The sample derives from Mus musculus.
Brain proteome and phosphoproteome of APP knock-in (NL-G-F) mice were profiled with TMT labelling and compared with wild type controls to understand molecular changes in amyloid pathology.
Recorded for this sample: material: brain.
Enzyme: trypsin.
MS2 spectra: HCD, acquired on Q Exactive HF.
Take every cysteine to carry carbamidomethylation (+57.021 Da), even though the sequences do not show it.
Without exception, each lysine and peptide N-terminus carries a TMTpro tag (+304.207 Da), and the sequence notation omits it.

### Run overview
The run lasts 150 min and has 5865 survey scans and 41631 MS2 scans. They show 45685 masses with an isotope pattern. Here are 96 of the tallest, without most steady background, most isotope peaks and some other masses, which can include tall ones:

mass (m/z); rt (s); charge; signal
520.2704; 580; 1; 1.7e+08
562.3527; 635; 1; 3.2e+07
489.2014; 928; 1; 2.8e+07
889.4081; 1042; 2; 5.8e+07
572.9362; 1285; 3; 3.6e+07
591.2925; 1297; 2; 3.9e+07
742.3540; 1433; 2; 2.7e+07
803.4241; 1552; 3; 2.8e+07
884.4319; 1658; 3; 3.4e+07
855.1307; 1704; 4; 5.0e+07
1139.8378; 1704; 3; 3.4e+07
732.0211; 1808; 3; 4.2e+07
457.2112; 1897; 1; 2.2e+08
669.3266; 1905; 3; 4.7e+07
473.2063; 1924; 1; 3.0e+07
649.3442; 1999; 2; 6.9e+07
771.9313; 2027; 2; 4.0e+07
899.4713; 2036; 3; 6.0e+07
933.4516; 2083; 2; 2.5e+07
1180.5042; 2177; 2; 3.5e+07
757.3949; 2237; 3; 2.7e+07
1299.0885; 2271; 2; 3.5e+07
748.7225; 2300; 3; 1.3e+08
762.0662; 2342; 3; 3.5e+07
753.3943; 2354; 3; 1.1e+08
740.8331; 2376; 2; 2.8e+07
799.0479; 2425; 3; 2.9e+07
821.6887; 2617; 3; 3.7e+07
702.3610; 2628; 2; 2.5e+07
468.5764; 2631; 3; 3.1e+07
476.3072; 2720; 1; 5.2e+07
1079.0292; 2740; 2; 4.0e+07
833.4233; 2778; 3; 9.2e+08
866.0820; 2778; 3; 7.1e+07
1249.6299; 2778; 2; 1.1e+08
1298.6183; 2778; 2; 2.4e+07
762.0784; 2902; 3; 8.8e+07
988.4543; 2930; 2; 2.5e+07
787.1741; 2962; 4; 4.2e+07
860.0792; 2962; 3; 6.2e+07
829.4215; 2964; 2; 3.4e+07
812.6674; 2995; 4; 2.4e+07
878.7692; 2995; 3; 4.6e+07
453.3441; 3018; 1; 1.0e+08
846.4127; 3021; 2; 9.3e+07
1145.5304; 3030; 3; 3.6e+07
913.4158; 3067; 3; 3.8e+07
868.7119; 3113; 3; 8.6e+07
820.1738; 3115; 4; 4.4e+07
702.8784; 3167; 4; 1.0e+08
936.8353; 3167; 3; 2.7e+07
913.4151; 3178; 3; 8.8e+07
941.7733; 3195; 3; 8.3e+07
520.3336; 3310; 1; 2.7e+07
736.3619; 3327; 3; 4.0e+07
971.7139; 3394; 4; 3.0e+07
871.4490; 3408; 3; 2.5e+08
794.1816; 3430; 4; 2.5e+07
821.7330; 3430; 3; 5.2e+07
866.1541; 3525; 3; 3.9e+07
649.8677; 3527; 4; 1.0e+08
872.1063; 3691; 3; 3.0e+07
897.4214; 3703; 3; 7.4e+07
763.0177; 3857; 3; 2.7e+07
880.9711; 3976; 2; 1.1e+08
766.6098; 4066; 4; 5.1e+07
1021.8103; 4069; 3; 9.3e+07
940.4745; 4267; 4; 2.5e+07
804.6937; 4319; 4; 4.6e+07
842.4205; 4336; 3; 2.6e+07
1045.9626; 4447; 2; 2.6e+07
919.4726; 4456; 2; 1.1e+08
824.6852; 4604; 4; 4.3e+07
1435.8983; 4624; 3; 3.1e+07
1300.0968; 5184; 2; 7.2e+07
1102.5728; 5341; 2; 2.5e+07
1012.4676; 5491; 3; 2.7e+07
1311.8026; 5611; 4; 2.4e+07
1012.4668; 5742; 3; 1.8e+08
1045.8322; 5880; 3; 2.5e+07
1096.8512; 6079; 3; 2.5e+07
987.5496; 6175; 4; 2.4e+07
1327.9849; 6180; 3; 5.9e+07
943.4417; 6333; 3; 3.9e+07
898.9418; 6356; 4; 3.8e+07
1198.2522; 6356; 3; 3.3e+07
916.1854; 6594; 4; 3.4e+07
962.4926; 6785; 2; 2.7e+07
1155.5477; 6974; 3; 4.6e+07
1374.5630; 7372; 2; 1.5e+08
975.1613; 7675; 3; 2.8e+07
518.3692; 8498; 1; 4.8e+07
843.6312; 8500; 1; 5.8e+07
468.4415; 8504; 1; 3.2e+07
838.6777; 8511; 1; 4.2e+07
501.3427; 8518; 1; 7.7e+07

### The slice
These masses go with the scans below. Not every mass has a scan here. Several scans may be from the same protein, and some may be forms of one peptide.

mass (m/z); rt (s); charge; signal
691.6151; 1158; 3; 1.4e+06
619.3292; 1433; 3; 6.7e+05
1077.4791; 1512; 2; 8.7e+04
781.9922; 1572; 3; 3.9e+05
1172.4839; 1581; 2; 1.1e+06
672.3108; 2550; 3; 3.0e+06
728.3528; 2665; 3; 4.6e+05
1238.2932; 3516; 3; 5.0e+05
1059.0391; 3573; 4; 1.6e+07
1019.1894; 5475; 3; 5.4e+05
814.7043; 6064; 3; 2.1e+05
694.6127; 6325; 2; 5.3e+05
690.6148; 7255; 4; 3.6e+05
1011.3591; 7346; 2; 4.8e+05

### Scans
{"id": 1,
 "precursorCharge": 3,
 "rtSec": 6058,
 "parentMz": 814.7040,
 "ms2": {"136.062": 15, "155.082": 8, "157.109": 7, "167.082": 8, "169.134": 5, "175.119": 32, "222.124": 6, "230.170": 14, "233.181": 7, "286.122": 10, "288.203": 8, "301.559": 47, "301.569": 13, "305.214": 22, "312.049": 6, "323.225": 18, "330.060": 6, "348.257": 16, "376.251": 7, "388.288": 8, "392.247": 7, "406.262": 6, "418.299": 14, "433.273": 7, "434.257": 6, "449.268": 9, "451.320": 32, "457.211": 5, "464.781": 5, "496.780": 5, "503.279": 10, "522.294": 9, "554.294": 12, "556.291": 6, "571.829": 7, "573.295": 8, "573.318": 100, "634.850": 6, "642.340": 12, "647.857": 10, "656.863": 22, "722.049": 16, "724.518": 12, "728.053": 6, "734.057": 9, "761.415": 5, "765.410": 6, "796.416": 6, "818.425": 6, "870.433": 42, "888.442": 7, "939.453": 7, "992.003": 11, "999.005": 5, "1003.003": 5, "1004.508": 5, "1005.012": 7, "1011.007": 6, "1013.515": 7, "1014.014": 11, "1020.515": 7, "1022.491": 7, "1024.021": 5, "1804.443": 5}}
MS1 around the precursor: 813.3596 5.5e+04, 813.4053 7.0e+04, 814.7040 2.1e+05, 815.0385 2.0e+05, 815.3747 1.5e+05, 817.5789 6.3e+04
Rank 1: M[+15.9949]DRPSISVTS[+79.9663]PMS[+79.9663]PGMLR (moderate)
Source protein: Regulating synaptic membrane exocytosis 2 (Rims2, D9HP81), if the peptide is right
Marked peaks:
157.11: y1-H2O
175.12: y1
286.12: internal-PGM
288.20: y2
305.21: tag ion
503.28: b2-CH4SO
554.29: b7(2+)
556.29: y5-NH3
573.32: y5
642.34: y6-H3PO4
870.43: y8-H3PO4

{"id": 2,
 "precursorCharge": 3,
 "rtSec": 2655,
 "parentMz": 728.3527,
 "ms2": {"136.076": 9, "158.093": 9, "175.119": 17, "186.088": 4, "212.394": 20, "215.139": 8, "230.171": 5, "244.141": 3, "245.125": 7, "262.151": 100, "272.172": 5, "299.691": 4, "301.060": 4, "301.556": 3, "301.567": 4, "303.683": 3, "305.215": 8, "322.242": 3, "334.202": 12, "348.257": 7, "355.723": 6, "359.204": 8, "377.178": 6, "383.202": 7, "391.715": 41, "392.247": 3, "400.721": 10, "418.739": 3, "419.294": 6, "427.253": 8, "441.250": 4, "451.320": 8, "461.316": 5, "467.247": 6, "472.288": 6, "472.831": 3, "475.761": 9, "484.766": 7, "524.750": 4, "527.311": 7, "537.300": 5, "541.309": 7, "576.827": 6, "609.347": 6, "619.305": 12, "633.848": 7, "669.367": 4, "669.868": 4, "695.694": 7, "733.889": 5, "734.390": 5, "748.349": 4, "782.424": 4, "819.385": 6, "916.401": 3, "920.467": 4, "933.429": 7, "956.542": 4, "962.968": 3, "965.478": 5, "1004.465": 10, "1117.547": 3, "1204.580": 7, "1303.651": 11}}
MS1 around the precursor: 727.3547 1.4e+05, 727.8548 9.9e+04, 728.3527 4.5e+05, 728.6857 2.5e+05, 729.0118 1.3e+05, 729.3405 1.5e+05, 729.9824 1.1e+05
Rank 1: RHS[+79.9663]DVSLANAELEDSR (very strong)
Source protein: Regulating synaptic membrane exocytosis 2 (Rims2, D9HP81)
Marked peaks:
158.09: y1-NH3
175.12: y1
186.09: internal-AN
244.14: y2-H2O
245.13: y2-NH3
262.15: y2
299.69: b2(2+)
305.22: tag ion
334.20: b3-H3PO4(2+)
377.18: y3
391.72: b4-H3PO4(2+)
441.25: b5-H3PO4(2+)
461.32: b1
484.77: b6-H3PO4(2+)
524.75: b6-H2O(2+)
541.31: b7-H3PO4(2+)
576.83: b8-H3PO4(2+)
619.31: y5
633.85: b9-H3PO4(2+)
669.37: b10-H3PO4(2+)
669.87: b10-H3PO4(2+) iso1
695.69: prec-H3PO4(3+)
733.89: b11-H3PO4(2+)
734.39: b11-H3PO4(2+) iso1
748.35: y6
782.42: b4-H3PO4
819.39: y7
916.40: y8-NH3
933.43: y8
1004.47: y9
1117.55: y10
1204.58: y11
1303.65: y12

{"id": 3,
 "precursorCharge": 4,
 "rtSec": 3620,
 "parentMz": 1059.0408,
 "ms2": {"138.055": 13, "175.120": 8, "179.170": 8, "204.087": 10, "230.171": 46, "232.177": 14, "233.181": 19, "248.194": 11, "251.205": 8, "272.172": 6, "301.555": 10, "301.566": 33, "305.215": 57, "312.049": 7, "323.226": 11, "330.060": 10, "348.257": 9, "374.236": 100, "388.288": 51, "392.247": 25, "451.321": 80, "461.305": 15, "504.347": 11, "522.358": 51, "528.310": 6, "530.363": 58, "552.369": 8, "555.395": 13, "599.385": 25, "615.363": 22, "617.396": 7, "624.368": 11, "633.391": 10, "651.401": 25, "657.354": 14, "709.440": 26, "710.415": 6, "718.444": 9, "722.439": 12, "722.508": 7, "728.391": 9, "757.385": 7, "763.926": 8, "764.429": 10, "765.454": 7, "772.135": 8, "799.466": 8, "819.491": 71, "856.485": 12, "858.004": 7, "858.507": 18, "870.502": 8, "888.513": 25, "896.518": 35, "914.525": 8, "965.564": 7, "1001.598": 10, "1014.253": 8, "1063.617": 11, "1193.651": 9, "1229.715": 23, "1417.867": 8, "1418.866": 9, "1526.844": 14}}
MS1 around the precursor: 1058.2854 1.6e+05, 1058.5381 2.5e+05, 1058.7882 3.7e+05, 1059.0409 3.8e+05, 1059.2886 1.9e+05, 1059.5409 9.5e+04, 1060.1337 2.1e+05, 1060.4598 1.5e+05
Rank 1: AFTGEGQKLGS[+79.9663]TAPQVLNTSS[+79.9663]PAQQAENEAK selected as M+1 (very weak) / AFTGEGQKLGST[+79.9663]APQVLNTSS[+79.9663]PAQQAENEAK selected as M+1 (very weak) / AFTGEGQKLGSTAPQVLNTS[+79.9663]S[+79.9663]PAQQAENEAK selected as M+1 (very weak) / AFTGEGQKLGSTAPQVLNT[+79.9663]SS[+79.9663]PAQQAENEAK selected as M+1 (very weak)
Same sequence; the site is what is uncertain.
Source protein: NSFL1 cofactor p47 (Nsfl1c, Q9CZ44), if the peptide is right
Marked peaks under the best match:
305.22: tag ion
348.26: a1
451.32: y1
504.35: y2-H2O
522.36: y2
624.37: b3
633.39: y3-H2O
651.40: y3
799.47: b10(2+)

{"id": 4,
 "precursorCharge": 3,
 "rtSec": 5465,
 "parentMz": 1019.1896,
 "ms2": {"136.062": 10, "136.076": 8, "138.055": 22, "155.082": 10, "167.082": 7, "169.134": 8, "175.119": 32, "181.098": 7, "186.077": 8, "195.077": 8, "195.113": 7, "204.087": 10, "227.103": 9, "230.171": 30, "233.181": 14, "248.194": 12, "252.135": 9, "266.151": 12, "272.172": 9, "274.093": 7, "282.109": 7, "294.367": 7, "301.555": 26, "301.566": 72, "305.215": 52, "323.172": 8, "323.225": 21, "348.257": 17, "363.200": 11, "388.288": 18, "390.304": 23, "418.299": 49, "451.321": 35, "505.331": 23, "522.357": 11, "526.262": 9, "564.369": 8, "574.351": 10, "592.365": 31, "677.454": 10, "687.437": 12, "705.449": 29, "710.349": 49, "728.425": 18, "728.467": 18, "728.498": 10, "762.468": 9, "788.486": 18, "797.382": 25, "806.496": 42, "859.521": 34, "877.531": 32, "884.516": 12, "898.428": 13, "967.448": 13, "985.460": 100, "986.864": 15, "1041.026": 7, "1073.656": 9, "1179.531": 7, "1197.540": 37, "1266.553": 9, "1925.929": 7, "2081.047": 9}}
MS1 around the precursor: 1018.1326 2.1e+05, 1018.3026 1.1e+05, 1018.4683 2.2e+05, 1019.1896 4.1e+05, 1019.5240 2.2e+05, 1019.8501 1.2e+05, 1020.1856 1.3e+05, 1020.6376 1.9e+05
Rank 1: LSSLTAPVGEKS[+79.9663]PDSTSPSYSTR (very strong)
Source protein: Trafficking protein particle complex subunit 12 (Trappc12, Q8K2L8)
Marked peaks:
136.08: imm Y
175.12: y1
305.22: tag ion
363.20: y3
390.30: a1
418.30: b1
505.33: b2
526.26: y4
564.37: a3
574.35: b3-H2O
592.37: b3
677.45: a4
687.44: b4-H2O
705.45: b4
710.35: y6
788.49: b5-H2O
797.38: y7
806.50: b5
859.52: b6-H2O
877.53: b6
898.43: y8
967.45: y9-H2O
985.46: y9
1041.03: y17-H3PO4(2+)
1073.66: b8
1179.53: y11-H2O
1197.54: y11
1266.55: y12-H3PO4
2081.05: y17-H3PO4

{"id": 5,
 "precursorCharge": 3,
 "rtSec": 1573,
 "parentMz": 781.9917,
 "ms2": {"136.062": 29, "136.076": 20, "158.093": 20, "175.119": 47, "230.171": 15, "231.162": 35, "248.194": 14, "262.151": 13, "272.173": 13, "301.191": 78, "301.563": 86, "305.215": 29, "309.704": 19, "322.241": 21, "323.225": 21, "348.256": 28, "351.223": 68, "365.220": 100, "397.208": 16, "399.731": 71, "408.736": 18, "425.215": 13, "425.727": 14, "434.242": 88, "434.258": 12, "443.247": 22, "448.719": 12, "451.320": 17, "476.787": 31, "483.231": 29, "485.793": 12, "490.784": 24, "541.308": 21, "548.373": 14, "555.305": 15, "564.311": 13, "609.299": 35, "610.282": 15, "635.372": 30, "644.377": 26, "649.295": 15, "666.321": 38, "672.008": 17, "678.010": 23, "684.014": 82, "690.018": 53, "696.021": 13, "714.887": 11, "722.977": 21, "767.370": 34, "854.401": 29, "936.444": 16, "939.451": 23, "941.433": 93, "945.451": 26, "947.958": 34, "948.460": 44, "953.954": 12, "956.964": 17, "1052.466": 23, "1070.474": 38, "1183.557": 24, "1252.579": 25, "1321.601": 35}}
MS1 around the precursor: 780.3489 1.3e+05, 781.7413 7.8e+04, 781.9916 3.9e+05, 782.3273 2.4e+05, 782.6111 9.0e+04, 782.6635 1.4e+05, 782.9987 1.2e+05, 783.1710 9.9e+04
Rank 1: RAS[+79.9663]QS[+79.9663]S[+79.9663]LESSTGPSYSR (very strong)
Source protein: Regulating synaptic membrane exocytosis 2 (Rims2, D9HP81)
Marked peaks:
136.08: imm Y
158.09: y1-NH3
175.12: y1
231.16: b1(2+)
262.15: y2
301.19: b3-H3PO4(2+)
305.22: tag ion
365.22: b4-H3PO4(2+)
425.22: y3
448.72: b5-H3PO4(2+)
609.30: y5
649.30: y6-NH3
666.32: y6
767.37: y7
854.40: y8
941.43: y9
1052.47: y10-H2O
1070.47: y10
1183.56: y11
1252.58: y12-H3PO4

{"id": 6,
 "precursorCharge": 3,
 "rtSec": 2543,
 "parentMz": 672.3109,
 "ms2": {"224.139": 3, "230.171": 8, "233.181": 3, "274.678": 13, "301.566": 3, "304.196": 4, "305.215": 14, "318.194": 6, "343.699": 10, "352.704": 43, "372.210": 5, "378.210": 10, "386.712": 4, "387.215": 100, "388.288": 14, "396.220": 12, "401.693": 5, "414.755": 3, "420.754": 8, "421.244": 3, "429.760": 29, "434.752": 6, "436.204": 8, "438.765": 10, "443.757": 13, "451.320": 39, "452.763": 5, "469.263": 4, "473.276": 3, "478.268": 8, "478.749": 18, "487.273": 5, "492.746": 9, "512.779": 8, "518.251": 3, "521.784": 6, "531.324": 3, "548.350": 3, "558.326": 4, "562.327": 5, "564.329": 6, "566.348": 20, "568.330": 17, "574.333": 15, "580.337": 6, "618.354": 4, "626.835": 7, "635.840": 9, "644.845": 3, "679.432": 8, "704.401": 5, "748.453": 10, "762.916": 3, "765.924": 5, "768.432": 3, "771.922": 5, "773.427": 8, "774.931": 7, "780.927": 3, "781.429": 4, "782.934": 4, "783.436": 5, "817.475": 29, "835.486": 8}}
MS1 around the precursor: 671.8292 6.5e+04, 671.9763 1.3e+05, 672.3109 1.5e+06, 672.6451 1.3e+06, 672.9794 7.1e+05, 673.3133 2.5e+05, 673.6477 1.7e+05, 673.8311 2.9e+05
Rank 1: none found

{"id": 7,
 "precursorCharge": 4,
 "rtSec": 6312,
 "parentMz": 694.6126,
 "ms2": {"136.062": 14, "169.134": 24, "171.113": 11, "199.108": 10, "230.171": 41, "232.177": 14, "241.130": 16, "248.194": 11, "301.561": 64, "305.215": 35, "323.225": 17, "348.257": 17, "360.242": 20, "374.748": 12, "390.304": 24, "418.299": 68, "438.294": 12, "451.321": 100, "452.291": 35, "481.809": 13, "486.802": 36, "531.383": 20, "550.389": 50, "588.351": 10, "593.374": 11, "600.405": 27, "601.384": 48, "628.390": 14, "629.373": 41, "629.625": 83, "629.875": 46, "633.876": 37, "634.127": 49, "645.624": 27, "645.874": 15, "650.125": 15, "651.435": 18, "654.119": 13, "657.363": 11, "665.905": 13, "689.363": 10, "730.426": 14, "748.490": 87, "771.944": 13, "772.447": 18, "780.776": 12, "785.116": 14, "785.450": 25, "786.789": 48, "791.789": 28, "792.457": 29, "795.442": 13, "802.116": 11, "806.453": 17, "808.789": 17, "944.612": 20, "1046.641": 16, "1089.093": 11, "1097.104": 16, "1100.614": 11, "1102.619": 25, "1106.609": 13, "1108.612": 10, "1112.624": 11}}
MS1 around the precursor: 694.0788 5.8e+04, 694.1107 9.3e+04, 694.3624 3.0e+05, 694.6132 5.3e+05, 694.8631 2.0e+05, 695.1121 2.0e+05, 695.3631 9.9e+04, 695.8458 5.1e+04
Rank 1: LLS[+79.9663]FRS[+79.9663]M[+15.9949]EETRPVPTVK selected as M+1 (very strong)
Source protein: Zinc finger ZZ-type and EF-hand domain-containing protein 1 (Zzef1, Q5SSH7)
Marked peaks:
305.22: tag ion
374.75: y4(2+)
390.30: a1
418.30: b1
451.32: y1
452.29: b5-H3PO4(2+)
531.38: b2
550.39: y2
600.41: b3-H3PO4
601.38: y8(2+)
651.44: y3
665.91: y9(2+)
730.43: y10(2+)
748.49: y4
944.61: y6

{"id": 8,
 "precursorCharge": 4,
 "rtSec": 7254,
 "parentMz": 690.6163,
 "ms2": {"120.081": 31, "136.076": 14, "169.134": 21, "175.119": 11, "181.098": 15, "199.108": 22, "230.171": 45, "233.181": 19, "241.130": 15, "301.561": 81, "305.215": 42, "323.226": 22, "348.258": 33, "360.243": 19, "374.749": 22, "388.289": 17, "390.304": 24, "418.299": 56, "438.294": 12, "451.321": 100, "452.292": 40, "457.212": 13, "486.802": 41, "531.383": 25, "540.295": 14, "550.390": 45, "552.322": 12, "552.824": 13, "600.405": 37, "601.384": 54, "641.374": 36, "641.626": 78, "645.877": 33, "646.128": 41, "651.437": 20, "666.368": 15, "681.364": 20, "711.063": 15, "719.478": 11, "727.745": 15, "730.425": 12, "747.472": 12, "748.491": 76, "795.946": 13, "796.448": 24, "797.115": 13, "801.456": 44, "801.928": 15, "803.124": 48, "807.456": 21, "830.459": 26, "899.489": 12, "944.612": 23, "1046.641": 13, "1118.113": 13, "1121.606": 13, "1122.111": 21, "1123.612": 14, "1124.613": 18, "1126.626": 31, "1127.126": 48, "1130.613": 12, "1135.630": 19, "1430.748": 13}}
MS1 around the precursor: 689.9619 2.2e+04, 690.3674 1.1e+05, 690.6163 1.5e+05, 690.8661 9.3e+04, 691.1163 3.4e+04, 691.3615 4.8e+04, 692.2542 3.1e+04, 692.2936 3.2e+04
Rank 1: LLS[+79.9663]FRS[+79.9663]MEETRPVPTVK selected as M+1 (very strong)
Source protein: Zinc finger ZZ-type and EF-hand domain-containing protein 1 (Zzef1, Q5SSH7)
Marked peaks:
120.08: imm F
305.22: tag ion
374.75: y4(2+)
390.30: a1
418.30: b1
451.32: y1
452.29: b5-H3PO4(2+)
531.38: b2
550.39: y2
600.41: b3-H3PO4
601.38: y8(2+)
651.44: y3
730.43: y10(2+)
747.47: b4-H3PO4
748.49: y4
795.95: y11(2+)
796.45: y11(2+) iso1
830.46: y12-H3PO4(2+)
944.61: y6

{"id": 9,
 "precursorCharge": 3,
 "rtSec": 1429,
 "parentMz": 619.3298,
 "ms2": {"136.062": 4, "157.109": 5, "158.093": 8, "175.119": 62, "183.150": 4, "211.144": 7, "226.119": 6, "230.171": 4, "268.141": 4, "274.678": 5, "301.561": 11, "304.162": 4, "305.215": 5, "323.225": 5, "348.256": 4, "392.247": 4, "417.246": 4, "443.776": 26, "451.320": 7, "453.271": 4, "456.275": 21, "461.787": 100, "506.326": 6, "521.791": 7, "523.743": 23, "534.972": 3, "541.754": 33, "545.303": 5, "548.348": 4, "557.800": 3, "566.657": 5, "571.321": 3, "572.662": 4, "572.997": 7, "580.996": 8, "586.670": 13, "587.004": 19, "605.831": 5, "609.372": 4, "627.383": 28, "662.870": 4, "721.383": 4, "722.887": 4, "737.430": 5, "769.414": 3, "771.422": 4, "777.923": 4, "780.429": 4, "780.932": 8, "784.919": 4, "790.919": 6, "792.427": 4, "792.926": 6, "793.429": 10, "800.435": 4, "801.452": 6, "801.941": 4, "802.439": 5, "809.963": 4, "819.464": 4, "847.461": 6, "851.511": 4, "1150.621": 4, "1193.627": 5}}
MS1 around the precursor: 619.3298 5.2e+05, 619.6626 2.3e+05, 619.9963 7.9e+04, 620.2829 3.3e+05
Rank 1: SRS[+79.9663]TEQRPLLER (strong) / SRST[+79.9663]EQRPLLER (very weak)
Same sequence; the site is what is uncertain.
Source protein: Regulating synaptic membrane exocytosis 2 (Rims2, D9HP81)
Marked peaks under the best match:
157.11: y1-H2O
158.09: y1-NH3
175.12: y1
274.68: b2(2+)
304.16: y2
305.22: tag ion
392.25: b1
417.25: y3
453.27: internal-PLLE
456.28: y7(2+)
548.35: b2
571.32: y9(2+)
586.67: prec-H3PO4(3+)
587.00: prec-H3PO4(3+) iso1
605.83: y10-H3PO4(2+)
609.37: y5-H2O
627.38: y5
847.46: b5-H3PO4

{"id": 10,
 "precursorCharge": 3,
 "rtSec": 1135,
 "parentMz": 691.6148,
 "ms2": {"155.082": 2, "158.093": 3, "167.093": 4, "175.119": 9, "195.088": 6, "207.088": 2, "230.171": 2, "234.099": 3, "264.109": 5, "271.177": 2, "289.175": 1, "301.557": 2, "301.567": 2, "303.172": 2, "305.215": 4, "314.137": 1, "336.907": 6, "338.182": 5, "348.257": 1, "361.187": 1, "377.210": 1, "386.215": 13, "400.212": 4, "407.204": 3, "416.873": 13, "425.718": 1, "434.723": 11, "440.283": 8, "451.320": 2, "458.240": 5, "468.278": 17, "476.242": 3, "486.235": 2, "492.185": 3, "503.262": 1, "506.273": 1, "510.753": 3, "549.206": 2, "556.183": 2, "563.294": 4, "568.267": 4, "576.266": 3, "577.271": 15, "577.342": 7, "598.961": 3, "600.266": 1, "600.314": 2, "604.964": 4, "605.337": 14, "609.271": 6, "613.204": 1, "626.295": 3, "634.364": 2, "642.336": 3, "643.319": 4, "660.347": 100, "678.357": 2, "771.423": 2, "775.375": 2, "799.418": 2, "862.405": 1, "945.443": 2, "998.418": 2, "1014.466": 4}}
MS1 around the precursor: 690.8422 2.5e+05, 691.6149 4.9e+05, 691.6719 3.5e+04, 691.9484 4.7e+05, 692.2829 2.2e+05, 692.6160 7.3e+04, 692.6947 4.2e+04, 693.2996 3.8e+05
Rank 1: YHGHS[+79.9663]M[+15.9949]SDPGVS[+79.9663]YR (very strong)
Source protein: Pyruvate dehydrogenase E1 component subunit alpha, somatic form, mitochondrial (Pdha1, P35486)
Marked peaks:
155.08: internal-PG
158.09: y1-NH3
167.09: internal-HG-CO
175.12: y1
195.09: internal-HG
303.17: b2(2+)
305.22: tag ion
338.18: y2
400.21: b4(2+)
407.20: y3-H3PO4
434.72: b5-H3PO4(2+)
440.28: a1
468.28: b1
506.27: y4-H3PO4
563.29: y5-H3PO4
577.34: a2
605.34: b2
609.27: b8-H3PO4(2+)
634.36: a3
660.35: y6-H3PO4
771.42: a4
775.38: y7-H3PO4
799.42: b4
862.41: y8-H3PO4

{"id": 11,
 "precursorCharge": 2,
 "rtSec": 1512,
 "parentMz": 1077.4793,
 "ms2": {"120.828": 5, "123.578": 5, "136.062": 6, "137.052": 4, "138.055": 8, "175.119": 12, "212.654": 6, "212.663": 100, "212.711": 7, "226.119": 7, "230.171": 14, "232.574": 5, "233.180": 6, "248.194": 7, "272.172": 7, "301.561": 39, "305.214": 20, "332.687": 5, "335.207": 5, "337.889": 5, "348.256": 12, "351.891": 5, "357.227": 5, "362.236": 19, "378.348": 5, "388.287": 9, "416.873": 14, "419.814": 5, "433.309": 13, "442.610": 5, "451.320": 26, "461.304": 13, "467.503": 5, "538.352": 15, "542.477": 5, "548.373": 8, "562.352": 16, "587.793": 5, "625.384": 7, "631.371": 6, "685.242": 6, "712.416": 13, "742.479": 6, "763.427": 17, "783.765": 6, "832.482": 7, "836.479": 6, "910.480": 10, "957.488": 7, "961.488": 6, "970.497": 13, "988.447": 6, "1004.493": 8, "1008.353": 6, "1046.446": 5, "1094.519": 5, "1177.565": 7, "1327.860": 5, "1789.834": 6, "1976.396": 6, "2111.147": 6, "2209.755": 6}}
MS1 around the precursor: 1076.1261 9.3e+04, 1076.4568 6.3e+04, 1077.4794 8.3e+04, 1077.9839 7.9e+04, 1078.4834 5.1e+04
Rank 1: GVTSNTS[+79.9663]DS[+79.9663]ESSSK (weak) / GVTSNT[+79.9663]SDS[+79.9663]ESSSK (weak) / GVTSNT[+79.9663]S[+79.9663]DSESSSK (very weak)
Same sequence; the site is what is uncertain.
Source protein: Disks large homolog 3 (Dlg3, P70175)
Marked peaks under the best match:
305.21: tag ion
362.24: b1
433.31: a2
451.32: y1
461.30: b2
538.35: y2
562.35: b3
625.38: y3
631.37: b4-H2O
712.42: y4
763.43: b5
910.48: y6-H3PO4

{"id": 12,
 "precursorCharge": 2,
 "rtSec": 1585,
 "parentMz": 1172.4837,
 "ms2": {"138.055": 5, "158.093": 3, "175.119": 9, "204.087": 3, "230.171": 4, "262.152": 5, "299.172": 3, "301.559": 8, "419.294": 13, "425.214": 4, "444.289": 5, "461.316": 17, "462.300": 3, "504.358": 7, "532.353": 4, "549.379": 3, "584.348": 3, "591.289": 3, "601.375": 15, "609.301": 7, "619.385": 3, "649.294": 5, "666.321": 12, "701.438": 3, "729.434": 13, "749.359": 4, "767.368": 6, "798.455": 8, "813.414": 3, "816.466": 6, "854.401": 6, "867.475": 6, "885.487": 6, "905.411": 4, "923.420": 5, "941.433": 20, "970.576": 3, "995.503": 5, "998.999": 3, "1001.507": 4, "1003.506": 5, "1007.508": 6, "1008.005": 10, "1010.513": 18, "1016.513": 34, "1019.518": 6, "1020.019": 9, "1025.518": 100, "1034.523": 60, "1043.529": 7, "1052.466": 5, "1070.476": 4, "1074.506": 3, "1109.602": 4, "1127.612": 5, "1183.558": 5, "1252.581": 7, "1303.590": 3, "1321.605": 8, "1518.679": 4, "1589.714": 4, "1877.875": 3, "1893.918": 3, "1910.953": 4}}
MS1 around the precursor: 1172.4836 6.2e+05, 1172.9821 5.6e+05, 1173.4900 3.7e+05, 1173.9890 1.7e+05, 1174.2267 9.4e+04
The same neutral mass as scan 5, in a different charge state and at about the same time. The peaks in common include that scan's y3, y5, y6, y7, y8, y9, y10 and y11.
Rank 1: RAS[+79.9663]QS[+79.9663]S[+79.9663]LESSTGPSYSR (strong)
Source protein: Regulating synaptic membrane exocytosis 2 (Rims2, D9HP81)
Marked peaks:
158.09: y1-NH3
175.12: y1
262.15: y2
425.21: y3
461.32: b1
504.36: a2
532.35: b2
591.29: y5-H2O
601.38: b3-H3PO4
609.30: y5
649.29: y6-NH3
666.32: y6
729.43: b4-H3PO4
749.36: y7-H2O
767.37: y7
854.40: y8
923.42: y9-H2O
941.43: y9
1052.47: y10-H2O
1070.48: y10
1183.56: y11
1252.58: y12-H3PO4

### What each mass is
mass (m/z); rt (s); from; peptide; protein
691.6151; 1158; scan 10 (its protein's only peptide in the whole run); YHGHS[+79.9663]M[+15.9949]SDPGVS[+79.9663]YR; Pdha1 (rests on one peptide)
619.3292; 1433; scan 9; SRS[+79.9663]TEQRPLLER (site uncertain); Rims2
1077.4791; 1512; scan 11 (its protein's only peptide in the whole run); GVTSNTS[+79.9663]DS[+79.9663]ESSSK (site uncertain); Dlg3 (rests on one peptide)
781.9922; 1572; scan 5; RAS[+79.9663]QS[+79.9663]S[+79.9663]LESSTGPSYSR; Rims2
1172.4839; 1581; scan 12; RAS[+79.9663]QS[+79.9663]S[+79.9663]LESSTGPSYSR; Rims2
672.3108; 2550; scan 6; no label; -
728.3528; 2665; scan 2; RHS[+79.9663]DVSLANAELEDSR; Rims2
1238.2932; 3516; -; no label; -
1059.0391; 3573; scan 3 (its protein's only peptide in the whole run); AFTGEGQKLGS[+79.9663]TAPQVLNTSS[+79.9663]PAQQAENEAK selected as M+1 (only a guess); Nsfl1c, if the peptide is right (rests on one peptide)
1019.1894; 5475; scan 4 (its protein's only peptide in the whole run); LSSLTAPVGEKS[+79.9663]PDSTSPSYSTR; Trappc12 (rests on one peptide)
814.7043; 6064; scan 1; M[+15.9949]DRPSISVTS[+79.9663]PMS[+79.9663]PGMLR (uncertain); Rims2, if the peptide is right
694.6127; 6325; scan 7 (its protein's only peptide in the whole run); LLS[+79.9663]FRS[+79.9663]M[+15.9949]EETRPVPTVK selected as M+1; Zzef1 (rests on one peptide)
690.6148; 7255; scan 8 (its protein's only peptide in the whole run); LLS[+79.9663]FRS[+79.9663]MEETRPVPTVK selected as M+1; Zzef1 (rests on one peptide)
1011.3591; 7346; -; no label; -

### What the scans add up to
- Scans 2, 5, 9 and 12: 3 peptides of Regulating synaptic membrane exocytosis 2 (Rims2, D9HP81). These scans cover residues 367-382, 1079-1090 and 1555-1571 of its 1572 residues. Scan 1 may belong here too.